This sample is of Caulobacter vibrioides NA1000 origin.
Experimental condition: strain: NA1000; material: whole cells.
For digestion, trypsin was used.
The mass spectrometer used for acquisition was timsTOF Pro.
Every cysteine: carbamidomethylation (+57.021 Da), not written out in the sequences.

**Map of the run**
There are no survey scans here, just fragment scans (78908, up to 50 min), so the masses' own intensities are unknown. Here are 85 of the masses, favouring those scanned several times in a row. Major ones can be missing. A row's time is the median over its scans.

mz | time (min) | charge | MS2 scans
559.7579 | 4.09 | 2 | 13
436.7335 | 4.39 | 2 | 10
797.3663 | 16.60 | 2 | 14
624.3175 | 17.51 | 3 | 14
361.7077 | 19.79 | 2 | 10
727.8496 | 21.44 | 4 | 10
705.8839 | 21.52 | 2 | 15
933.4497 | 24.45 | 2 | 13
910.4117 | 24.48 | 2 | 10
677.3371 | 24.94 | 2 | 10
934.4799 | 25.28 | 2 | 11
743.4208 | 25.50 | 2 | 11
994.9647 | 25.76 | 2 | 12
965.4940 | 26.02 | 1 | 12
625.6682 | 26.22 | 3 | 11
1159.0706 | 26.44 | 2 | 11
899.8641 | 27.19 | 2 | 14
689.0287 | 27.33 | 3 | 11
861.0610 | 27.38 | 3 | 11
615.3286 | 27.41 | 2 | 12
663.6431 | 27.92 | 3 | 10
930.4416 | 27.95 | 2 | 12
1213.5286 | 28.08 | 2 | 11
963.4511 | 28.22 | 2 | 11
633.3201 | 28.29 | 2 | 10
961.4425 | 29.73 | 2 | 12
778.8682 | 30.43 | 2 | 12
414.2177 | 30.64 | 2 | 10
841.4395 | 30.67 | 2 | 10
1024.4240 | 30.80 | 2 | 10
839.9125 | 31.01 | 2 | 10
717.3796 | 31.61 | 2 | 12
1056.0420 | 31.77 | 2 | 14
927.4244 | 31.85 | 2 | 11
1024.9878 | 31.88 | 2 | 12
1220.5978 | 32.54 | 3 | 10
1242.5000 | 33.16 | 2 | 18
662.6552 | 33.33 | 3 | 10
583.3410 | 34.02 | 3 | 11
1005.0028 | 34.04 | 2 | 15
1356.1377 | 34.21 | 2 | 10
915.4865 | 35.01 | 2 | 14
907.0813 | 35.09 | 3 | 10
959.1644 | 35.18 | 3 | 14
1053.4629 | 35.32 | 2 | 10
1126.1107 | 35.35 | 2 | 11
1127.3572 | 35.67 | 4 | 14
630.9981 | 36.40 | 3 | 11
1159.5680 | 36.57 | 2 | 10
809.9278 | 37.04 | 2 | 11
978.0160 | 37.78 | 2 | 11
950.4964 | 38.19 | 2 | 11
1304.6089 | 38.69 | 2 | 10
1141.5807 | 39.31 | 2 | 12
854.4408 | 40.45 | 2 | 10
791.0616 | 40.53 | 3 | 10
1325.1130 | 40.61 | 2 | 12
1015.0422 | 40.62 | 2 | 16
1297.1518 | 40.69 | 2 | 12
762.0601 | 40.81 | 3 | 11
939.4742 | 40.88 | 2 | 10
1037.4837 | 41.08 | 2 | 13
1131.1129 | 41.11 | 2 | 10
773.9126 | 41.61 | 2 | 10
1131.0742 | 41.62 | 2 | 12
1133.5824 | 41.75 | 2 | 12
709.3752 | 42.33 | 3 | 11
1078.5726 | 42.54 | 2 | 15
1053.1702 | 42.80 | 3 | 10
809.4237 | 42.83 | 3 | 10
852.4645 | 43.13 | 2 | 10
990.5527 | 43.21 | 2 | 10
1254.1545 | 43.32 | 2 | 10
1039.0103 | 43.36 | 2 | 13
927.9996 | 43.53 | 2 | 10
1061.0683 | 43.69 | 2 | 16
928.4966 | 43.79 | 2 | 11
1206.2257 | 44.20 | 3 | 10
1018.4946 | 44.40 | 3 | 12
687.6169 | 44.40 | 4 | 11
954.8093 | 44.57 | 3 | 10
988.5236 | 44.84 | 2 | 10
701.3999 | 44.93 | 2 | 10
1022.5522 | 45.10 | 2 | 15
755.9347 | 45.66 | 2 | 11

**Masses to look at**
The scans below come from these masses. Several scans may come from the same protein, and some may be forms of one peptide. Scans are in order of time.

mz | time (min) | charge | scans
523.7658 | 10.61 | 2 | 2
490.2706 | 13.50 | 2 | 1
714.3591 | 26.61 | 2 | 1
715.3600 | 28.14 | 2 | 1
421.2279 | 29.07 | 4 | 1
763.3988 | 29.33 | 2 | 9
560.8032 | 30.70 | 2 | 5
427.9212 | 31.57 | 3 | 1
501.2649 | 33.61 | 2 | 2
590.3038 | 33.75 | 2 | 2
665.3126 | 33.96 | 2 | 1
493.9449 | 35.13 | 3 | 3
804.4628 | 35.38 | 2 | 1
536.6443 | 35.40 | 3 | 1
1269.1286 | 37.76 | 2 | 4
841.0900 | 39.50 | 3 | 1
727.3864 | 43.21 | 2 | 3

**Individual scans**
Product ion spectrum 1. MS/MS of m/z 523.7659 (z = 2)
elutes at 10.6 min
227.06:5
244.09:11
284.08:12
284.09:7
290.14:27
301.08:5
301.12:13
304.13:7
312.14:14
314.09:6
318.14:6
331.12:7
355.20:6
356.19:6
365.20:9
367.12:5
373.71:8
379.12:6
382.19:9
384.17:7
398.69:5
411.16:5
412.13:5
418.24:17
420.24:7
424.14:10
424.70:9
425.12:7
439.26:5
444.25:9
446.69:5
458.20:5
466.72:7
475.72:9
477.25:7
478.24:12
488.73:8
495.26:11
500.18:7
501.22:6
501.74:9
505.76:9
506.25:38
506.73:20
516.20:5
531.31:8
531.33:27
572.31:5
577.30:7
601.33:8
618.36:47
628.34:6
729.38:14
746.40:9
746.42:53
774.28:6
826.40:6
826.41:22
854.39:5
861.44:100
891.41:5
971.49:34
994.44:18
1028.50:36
Identified fragments:
mz,ion
290.14,y2 +DR
418.24,y3 +K
531.33,y4 +L
618.36,y5 +S
746.42,y6 +Q
373.71,y6(2+)
861.44,y7 +D
495.26,y8(2+) +Q
301.12,b3 +GQD
516.20,b5 +QS
601.33,y5-NH3
729.38,y6-NH3
365.20,y6-NH3(2+)
971.49,y8-H2O
284.09,b3-NH3
411.16,b4-H2O
854.39,b8-H2O
Top candidate: GQDQSLKDR, secure, 99%

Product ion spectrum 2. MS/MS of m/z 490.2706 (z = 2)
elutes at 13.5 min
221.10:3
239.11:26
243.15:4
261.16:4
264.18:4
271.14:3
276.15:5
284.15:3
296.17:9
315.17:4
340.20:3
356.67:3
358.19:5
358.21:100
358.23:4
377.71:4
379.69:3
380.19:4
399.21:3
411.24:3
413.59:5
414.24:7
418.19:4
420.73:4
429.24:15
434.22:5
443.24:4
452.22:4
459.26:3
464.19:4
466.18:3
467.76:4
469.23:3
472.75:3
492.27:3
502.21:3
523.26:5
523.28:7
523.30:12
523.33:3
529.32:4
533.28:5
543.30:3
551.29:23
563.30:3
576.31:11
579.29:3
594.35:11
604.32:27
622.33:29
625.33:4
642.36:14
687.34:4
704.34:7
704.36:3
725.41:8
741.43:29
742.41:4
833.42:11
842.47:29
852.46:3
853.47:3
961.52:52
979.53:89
Identified fragments:
mz,ion
261.16,y3 +GGK
358.21,y4 +P
429.24,y5 +A
642.36,y7 +NV
741.43,y8 +V
842.47,y9 +T
239.11,b2 +HT
452.22,b4 +VN
551.29,b5 +V
276.15,b5(2+)
622.33,b6 +A
833.42,b9 +PGG
243.15,y3-H2O
625.33,y7-NH3
221.10,b2-H2O
434.22,b4-H2O
533.28,b5-H2O
604.32,b6-H2O
380.19,b8-NH3(2+)
979.53,parent
315.17,internal-TVN
Top candidate: HTVNVAPGGK, secure, 99%

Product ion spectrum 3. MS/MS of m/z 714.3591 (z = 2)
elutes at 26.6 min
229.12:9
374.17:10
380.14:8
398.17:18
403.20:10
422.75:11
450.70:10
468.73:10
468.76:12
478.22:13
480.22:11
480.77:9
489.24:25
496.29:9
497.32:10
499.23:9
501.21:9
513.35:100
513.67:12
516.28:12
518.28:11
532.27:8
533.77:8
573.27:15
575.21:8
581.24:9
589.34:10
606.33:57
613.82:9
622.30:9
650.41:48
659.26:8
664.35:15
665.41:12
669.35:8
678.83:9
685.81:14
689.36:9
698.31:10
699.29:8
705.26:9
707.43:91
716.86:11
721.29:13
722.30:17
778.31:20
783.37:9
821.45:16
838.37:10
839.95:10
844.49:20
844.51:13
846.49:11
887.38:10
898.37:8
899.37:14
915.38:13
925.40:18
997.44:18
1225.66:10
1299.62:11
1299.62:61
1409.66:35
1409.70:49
Identified fragments:
mz,ion
513.35,y4
650.41,y5 +H
707.43,y6 +G
844.49,y7 +H
422.75,y7(2+)
496.29,y8(2+) +F
606.33,y10(2+) +YG
380.14,b3 +TDY
721.29,b6 +GFH
778.31,b7 +G
915.38,b8 +H
516.28,y9-NH3(2+)
887.38,a8
Top candidate: TDYGFHGHPLRK, secure, 99%

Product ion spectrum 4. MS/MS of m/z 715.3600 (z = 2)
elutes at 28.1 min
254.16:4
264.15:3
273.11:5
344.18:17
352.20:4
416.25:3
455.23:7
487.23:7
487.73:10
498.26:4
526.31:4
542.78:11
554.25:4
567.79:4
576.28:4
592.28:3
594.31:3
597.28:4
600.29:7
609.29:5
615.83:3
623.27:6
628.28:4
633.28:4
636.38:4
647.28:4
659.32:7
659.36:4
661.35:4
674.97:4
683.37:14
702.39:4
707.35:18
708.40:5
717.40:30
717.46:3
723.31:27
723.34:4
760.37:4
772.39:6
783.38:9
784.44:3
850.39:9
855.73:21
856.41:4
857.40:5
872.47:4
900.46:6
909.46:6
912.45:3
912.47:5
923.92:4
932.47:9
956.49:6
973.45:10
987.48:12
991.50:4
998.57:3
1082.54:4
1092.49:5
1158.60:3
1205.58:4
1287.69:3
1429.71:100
Identified fragments:
mz,ion
723.31,y6
973.45,y8 +HL
487.23,y8(2+)
344.18,b3 +TIE
594.31,b5 +IH
909.46,y8-CH4SO
455.23,y8-CH4SO(2+)
1429.71,parent
Top candidate: TIEIHLTGNM(+15.99)ER, probable, 90%

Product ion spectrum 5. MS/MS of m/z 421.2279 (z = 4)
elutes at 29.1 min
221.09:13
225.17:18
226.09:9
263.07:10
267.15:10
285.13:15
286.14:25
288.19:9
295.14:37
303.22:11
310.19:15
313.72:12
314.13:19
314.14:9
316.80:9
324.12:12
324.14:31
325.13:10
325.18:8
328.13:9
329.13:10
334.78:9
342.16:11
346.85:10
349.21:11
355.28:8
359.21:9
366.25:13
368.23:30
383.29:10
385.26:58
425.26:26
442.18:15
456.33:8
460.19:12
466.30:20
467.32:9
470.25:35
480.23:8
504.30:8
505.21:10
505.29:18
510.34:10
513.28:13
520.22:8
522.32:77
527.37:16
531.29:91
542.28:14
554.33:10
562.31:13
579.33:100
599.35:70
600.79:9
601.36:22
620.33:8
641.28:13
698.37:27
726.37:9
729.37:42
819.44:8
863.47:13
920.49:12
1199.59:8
Identified fragments:
mz,ion
385.26,y3 +PLR
522.32,y4 +H
579.33,y5 +G
863.47,y7 +FH
920.49,y8 +G
542.28,y9(2+) +Y
599.35,b5
819.44,b7 +YG
368.23,y3-NH3
505.29,y4-NH3
562.31,y5-NH3
366.25,b3-NH3
466.30,b4-H2O
355.28,a3
342.16,internal-GFH
Top candidate: RILTDYGFHGHPLR, probable, 90%

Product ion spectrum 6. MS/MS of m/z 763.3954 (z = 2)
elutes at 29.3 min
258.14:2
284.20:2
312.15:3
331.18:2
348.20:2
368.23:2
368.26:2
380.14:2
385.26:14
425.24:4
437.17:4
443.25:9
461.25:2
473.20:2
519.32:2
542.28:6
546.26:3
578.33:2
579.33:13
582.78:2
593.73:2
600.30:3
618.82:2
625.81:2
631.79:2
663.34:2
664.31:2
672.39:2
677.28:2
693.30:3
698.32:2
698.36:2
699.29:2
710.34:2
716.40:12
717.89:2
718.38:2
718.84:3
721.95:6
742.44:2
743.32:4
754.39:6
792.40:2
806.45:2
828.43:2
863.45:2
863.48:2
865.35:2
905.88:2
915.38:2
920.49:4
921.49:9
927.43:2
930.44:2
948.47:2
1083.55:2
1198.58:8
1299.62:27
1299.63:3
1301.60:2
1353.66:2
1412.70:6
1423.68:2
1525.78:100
Compared with scan 5, the neutral mass is about 156.11 Da lighter. The peaks in common include that scan's y3, y5, y8 and y9(2+). Shifted by that mass: scan 5's b5 to 443.25 (b4 here), b7 to 663.34 (b6 here).
Identified fragments:
mz,ion
385.26,y3 +PLR
579.33,y5 +GH
716.40,y6 +H
863.45,y7 +F
920.49,y8 +G
1083.55,y9 +Y
542.28,y9(2+)
1198.58,y10 +D
1299.62,y11 +T
1412.70,y12 +L
443.25,b4
663.34,b6 +YG
368.23,y3-NH3
425.24,b4-H2O
792.40,b7-H2O
754.39,parent-H2O(2+)
348.20,internal-HPL
Top candidate: ILTDYGFHGHPLR, secure, 99%

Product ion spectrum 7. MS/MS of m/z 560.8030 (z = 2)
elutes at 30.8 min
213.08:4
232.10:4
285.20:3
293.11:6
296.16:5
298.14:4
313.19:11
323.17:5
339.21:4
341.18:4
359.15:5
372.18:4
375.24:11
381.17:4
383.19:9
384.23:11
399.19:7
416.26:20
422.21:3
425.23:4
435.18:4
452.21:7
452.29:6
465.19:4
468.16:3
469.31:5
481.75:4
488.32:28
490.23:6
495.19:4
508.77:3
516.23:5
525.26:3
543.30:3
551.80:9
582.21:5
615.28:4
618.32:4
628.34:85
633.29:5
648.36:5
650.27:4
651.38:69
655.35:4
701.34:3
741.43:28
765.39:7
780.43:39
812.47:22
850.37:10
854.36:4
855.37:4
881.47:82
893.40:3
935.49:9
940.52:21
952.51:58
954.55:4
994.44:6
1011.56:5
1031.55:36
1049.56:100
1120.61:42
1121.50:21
Identified fragments:
mz,ion
375.24,y3 +LSR
488.32,y4 +I
651.38,y5 +Y
780.43,y6 +E
881.47,y7 +T
952.51,y8 +A
1049.56,y9 +P
341.18,b4
633.29,b6 +EY
935.49,y8-NH3
1031.55,y9-H2O
323.17,b4-H2O
452.21,b5-H2O
615.28,b6-H2O
313.19,a4
551.80,parent-H2O(2+)
1120.61,parent
399.19,internal-PATE
Top candidate: APATEYILSR, secure, 99%

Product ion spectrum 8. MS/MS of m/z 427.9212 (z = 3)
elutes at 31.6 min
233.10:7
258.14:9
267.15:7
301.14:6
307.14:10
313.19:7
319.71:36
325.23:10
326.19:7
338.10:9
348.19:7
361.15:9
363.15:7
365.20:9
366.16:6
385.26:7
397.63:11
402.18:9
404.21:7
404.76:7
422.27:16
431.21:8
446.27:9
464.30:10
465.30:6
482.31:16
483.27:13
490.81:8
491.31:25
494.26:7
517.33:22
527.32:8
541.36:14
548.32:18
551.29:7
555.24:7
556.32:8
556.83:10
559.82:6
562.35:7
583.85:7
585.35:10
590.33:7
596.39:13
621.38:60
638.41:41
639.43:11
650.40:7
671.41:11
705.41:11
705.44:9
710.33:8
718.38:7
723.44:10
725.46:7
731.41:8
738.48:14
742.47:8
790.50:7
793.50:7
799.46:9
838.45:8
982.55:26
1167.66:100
Identified fragments:
mz,ion
541.36,y4
638.41,y5 +P
319.71,y5(2+)
404.76,y7(2+) +AV
490.81,y9(2+) +TA
556.32,y10(2+) +M
838.45,b9
621.38,y5-NH3
361.15,internal-GMTA
556.83,y10(2+)+i
Top candidate: LGMTAAVPPLRR, secure, 99%

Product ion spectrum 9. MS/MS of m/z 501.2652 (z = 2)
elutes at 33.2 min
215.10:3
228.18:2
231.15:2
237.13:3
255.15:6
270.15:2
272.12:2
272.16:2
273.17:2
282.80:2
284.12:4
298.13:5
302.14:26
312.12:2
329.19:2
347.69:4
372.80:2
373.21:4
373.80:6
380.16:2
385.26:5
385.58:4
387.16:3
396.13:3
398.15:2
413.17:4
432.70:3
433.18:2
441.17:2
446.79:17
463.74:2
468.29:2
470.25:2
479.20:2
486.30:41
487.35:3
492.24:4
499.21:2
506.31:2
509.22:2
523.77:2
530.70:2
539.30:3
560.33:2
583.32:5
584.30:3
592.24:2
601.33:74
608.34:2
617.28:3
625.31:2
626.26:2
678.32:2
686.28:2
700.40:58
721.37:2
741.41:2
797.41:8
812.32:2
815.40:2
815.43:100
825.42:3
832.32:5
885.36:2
Identified fragments: no ion series assigned
Top candidate: no peptide assigned

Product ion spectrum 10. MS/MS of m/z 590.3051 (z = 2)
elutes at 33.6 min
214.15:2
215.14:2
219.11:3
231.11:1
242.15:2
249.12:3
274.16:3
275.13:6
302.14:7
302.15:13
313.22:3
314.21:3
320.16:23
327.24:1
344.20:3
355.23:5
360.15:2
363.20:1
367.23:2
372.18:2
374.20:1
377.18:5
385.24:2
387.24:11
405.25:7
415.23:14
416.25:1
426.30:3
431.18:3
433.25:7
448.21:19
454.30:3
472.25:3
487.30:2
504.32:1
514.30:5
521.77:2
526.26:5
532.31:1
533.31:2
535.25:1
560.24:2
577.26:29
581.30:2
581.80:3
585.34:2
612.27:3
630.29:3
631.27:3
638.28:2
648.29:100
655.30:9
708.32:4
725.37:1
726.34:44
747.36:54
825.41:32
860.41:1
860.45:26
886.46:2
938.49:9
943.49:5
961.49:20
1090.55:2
Identified fragments:
mz,ion
377.18,y3 +SDR
448.21,y4 +A
577.26,y5 +E
648.29,y6 +A
747.36,y7 +V
860.45,y8 +L
961.49,y9 +T
219.11,b2 +AF
320.16,b3 +T
433.25,b4 +L
532.31,b5 +V
360.15,y3-NH3
560.24,y5-NH3
630.29,y6-H2O
631.27,y6-NH3
943.49,y9-H2O
472.25,y9-H2O(2+)
1090.55,y10-H2O
302.15,b3-H2O
415.23,b4-H2O
514.30,b5-H2O
585.34,b6-H2O
504.32,a5
581.30,parent-H2O(2+)
581.80,parent-NH3(2+)
215.14,internal-TL
231.11,internal-FT-H2O
249.12,internal-FT
314.21,internal-TLV
385.24,internal-TLVA
Top candidate: AFTLVAEASDR, secure, 99%

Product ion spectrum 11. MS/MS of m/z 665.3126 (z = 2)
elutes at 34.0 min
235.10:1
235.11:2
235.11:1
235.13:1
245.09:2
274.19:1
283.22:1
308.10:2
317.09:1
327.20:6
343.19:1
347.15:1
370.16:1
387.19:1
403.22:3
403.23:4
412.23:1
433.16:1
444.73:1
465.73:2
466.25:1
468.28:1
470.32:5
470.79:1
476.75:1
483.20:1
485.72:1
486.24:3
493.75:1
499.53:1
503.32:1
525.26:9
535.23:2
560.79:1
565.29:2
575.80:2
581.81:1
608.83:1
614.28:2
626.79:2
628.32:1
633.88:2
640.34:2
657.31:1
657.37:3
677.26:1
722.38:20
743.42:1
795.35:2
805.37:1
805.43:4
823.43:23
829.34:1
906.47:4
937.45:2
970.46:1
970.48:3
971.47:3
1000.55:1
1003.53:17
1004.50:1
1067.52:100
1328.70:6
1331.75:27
Identified fragments:
mz,ion
274.19,y2 +VR
403.23,y3 +E
722.38,y6 +GYV
823.43,y7 +T
970.46,y8 +M(+15.99)
1067.52,y9 +P
805.43,y7-H2O
403.22,y7-H2O(2+)
906.47,y8-CH4SO
1003.53,y9-CH4SO
525.26,y9-H2O(2+)
245.09,b2-H2O
235.11,a2
Top candidate: DFPM(+15.99)TGYVEVR, secure, 99%

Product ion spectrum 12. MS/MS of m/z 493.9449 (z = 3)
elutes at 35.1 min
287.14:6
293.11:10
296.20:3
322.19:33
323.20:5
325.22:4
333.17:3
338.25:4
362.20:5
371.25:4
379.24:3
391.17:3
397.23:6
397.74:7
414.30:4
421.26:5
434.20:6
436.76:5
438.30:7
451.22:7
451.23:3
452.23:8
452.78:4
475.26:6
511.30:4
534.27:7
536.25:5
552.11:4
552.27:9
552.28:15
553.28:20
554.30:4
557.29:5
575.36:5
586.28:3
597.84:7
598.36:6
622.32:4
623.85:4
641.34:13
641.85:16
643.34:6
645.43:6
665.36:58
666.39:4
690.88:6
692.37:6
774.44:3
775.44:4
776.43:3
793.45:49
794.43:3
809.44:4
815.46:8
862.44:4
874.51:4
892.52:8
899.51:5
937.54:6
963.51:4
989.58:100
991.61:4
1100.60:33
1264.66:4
Identified fragments:
mz,ion
322.19,y2 +FR
451.23,y3 +E
552.28,y4 +T
665.36,y5 +I
793.45,y6 +K
397.23,y6(2+)
892.52,y7 +V
989.58,y8 +P
641.34,y10(2+) +YE
690.88,y11(2+) +V
362.20,b3 +VVY
815.46,b7
434.20,y3-NH3
534.27,y4-H2O
775.44,y6-H2O
776.43,y6-NH3
874.51,y7-H2O
1100.60,y9-H2O
1264.66,y10-NH3
293.11,internal-YE
325.22,internal-PVK
641.85,y10(2+)+i
Top candidate: VVYEPVKITEFR, secure, 99%

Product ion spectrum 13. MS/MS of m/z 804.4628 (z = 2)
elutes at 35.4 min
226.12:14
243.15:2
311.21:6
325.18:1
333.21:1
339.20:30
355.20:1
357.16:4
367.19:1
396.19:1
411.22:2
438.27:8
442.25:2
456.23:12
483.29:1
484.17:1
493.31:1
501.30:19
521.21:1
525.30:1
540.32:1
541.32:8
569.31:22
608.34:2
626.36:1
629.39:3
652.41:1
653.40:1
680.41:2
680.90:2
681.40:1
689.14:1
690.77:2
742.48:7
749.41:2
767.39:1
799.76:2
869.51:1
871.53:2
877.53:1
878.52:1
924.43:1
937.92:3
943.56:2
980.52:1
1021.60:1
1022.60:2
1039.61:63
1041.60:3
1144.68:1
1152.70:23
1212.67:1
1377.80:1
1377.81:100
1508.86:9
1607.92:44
Identified fragments:
mz,ion
333.21,y3 +VSK
501.30,y5 +PA
629.39,y6 +K
742.48,y7 +L
871.53,y8 +E
1039.61,y10 +PA
1152.70,y11 +I
1377.81,y13 +PQ
1508.86,y14 +M
456.23,b4
569.31,b5 +I
483.29,y5-H2O
1021.60,y10-H2O
1022.60,y10-NH3
680.41,y13-H2O(2+)
680.90,y13-NH3(2+)
541.32,a5
1607.92,parent
226.12,internal-PQ
339.20,internal-PQI
355.20,internal-PAVS
357.16,internal-MPQ
411.22,internal-IPAE
Top candidate: VMPQIPAELKPAVSK, secure, 99%

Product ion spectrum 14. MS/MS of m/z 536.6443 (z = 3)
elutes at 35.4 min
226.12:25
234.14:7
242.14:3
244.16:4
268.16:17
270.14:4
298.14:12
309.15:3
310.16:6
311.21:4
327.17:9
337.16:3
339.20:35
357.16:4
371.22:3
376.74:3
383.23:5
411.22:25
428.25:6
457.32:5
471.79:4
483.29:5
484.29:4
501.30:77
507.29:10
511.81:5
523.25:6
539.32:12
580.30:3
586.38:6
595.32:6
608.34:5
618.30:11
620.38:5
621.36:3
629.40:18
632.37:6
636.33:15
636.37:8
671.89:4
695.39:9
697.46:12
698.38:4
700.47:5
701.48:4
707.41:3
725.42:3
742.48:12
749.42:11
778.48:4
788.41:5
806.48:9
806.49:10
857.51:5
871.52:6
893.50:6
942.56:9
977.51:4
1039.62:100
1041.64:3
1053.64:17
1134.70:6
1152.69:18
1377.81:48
Same neutral mass as scan 13, at another charge and at about the same time. The peaks in common include that scan's y5, y6, y7, y8, y10, y11 and y13.
Identified fragments:
mz,ion
234.14,y2 +SK
501.30,y5 +PAV
629.40,y6 +K
742.48,y7 +L
871.52,y8 +E
942.56,y9 +A
471.79,y9(2+)
1039.62,y10 +P
1152.69,y11 +I
1377.81,y13 +PQ
483.29,y5-H2O
1134.70,y11-H2O
632.37,y12-NH3(2+)
310.16,b3-H2O
226.12,internal-PQ
268.16,internal-PAV
298.14,internal-PAE
339.20,internal-PQI
357.16,internal-MPQ
411.22,internal-IPAE
507.29,internal-PQIPA
636.33,internal-PQIPAE
Top candidate: VMPQIPAELKPAVSK, secure, 99%

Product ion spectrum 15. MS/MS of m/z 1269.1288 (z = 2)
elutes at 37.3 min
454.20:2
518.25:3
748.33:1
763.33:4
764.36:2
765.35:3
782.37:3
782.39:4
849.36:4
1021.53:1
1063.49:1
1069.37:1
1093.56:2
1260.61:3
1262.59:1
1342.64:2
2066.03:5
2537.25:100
Identified fragments:
mz,ion
518.25,y4
849.36,y7 +SPM(+15.99)
1063.49,y9 +TI
2066.03,y19
782.37,b8
1093.56,b11 +PLT
454.20,b5-H2O
764.36,b8-H2O
765.35,b8-NH3
1260.61,parent-NH3(2+)
2537.25,parent
Top candidate: AQSNAPNVPLTPGVQTISPM(+15.99)PMDR, favoured, 75% or AQSNAPNVPLTPGVQTISPMPM(+15.99)DR, outside chance, 15%
The fragments leave the site open.

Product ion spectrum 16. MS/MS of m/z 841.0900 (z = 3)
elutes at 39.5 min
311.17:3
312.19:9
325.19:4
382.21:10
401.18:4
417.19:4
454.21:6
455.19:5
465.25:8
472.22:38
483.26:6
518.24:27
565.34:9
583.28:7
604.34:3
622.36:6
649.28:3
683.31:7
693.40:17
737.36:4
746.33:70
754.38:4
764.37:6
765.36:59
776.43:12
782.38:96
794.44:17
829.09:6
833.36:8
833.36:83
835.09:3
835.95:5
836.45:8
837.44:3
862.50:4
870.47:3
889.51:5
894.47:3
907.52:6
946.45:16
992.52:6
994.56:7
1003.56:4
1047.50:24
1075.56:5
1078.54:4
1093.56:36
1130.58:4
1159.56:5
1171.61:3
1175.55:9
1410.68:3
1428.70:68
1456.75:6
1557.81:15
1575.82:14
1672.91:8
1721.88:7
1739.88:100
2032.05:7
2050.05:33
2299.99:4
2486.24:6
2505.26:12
Identified fragments:
mz,ion
518.24,y4
649.28,y5 +M
746.33,y6 +P
833.36,y7 +S
417.19,y7(2+)
946.45,y8 +I
1047.50,y9 +T
1175.55,y10 +Q
1428.70,y13 +PGV
1739.88,y16 +PLT
2050.05,y19 +PNV
401.18,b4
472.22,b5 +A
683.31,b7 +PN
782.38,b8 +V
992.52,b10 +PL
1093.56,b11 +T
1575.82,b16
1410.68,y13-H2O
1721.88,y16-H2O
2032.05,y19-H2O
454.21,b5-H2O
455.19,b5-NH3
764.37,b8-H2O
765.36,b8-NH3
1075.56,b11-H2O
1456.75,b15-H2O
1557.81,b16-H2O
754.38,a8
835.09,parent-H2O(3+)
311.17,internal-PNV
312.19,internal-PLT
382.21,internal-APNV
483.26,internal-PGVQT
565.34,internal-PLTPGV
622.36,internal-PNVPLT
Top candidate: AQSNAPNVPLTPGVQTISPMPMDR, secure, 99%

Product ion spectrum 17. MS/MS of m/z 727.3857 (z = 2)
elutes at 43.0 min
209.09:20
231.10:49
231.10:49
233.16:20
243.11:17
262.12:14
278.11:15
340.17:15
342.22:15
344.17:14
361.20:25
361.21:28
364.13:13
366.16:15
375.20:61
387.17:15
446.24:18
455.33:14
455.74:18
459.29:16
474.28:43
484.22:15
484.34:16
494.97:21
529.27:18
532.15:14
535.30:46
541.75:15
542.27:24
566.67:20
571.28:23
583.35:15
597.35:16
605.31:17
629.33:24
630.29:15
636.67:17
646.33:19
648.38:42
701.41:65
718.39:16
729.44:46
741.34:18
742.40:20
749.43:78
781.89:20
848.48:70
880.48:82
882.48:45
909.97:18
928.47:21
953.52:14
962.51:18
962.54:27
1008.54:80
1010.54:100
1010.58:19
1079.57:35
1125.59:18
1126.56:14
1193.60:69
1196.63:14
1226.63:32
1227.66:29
Identified fragments:
mz,ion
535.30,y4
648.38,y5 +I
749.43,y6 +T
880.48,y7 +M
1008.54,y9 +GA
1079.57,y10 +A
1193.60,y11 +N
375.20,b3 +FIN
446.24,b4 +A
233.16,a2
718.39,parent-H2O(2+)
243.11,internal-NAG
Top candidate: FINAGAMTIFNVR, secure, 99%

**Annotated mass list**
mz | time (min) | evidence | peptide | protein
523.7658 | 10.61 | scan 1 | GQDQSLKDR | Multicopper oxidase PcoA (A0A0H3C598)
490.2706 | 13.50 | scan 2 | HTVNVAPGGK | Multicopper oxidase PcoA (A0A0H3C598)
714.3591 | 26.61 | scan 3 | TDYGFHGHPLRK | nuoC
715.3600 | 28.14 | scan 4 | TIEIHLTGNM(+15.99)ER | Multicopper oxidase PcoA (A0A0H3C598)
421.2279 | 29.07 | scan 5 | RILTDYGFHGHPLR | nuoC
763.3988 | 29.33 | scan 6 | ILTDYGFHGHPLR | nuoC
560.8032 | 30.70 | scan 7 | APATEYILSR | bpt
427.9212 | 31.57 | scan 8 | LGMTAAVPPLRR | Multicopper oxidase PcoA (A0A0H3C598)
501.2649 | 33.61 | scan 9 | no label | -
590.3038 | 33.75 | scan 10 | AFTLVAEASDR | Multicopper oxidase PcoA (A0A0H3C598)
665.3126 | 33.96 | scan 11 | DFPM(+15.99)TGYVEVR | nuoC
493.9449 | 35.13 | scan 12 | VVYEPVKITEFR | nuoC
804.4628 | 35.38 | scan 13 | VMPQIPAELKPAVSK | Conserved membrane spanning protein (A0A0H3C841)
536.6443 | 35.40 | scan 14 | VMPQIPAELKPAVSK | Conserved membrane spanning protein (A0A0H3C841)
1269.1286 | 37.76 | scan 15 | AQSNAPNVPLTPGVQTISPM(+15.99)PMDR (site uncertain) | Multicopper oxidase PcoA (A0A0H3C598)
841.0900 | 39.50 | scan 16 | AQSNAPNVPLTPGVQTISPMPMDR | Multicopper oxidase PcoA (A0A0H3C598)
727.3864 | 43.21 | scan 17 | FINAGAMTIFNVR | Multicopper oxidase PcoA (A0A0H3C598)

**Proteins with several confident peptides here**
- Scans 1, 2, 4, 8, 10, 15, 16 and 17: 7 peptides of Multicopper oxidase PcoA (CCNA_01015, A0A0H3C598). These scans cover residues 209-217, 265-277, 320-330, 342-353, 382-405, 441-452 and 511-520 of its 561 residues.
- Scans 3, 5, 6, 11 and 12: 5 peptides of NADH-quinone oxidoreductase subunit C (nuoC, Q9A6X2). These scans cover residues 131-156 and 164-175 of its 197 residues.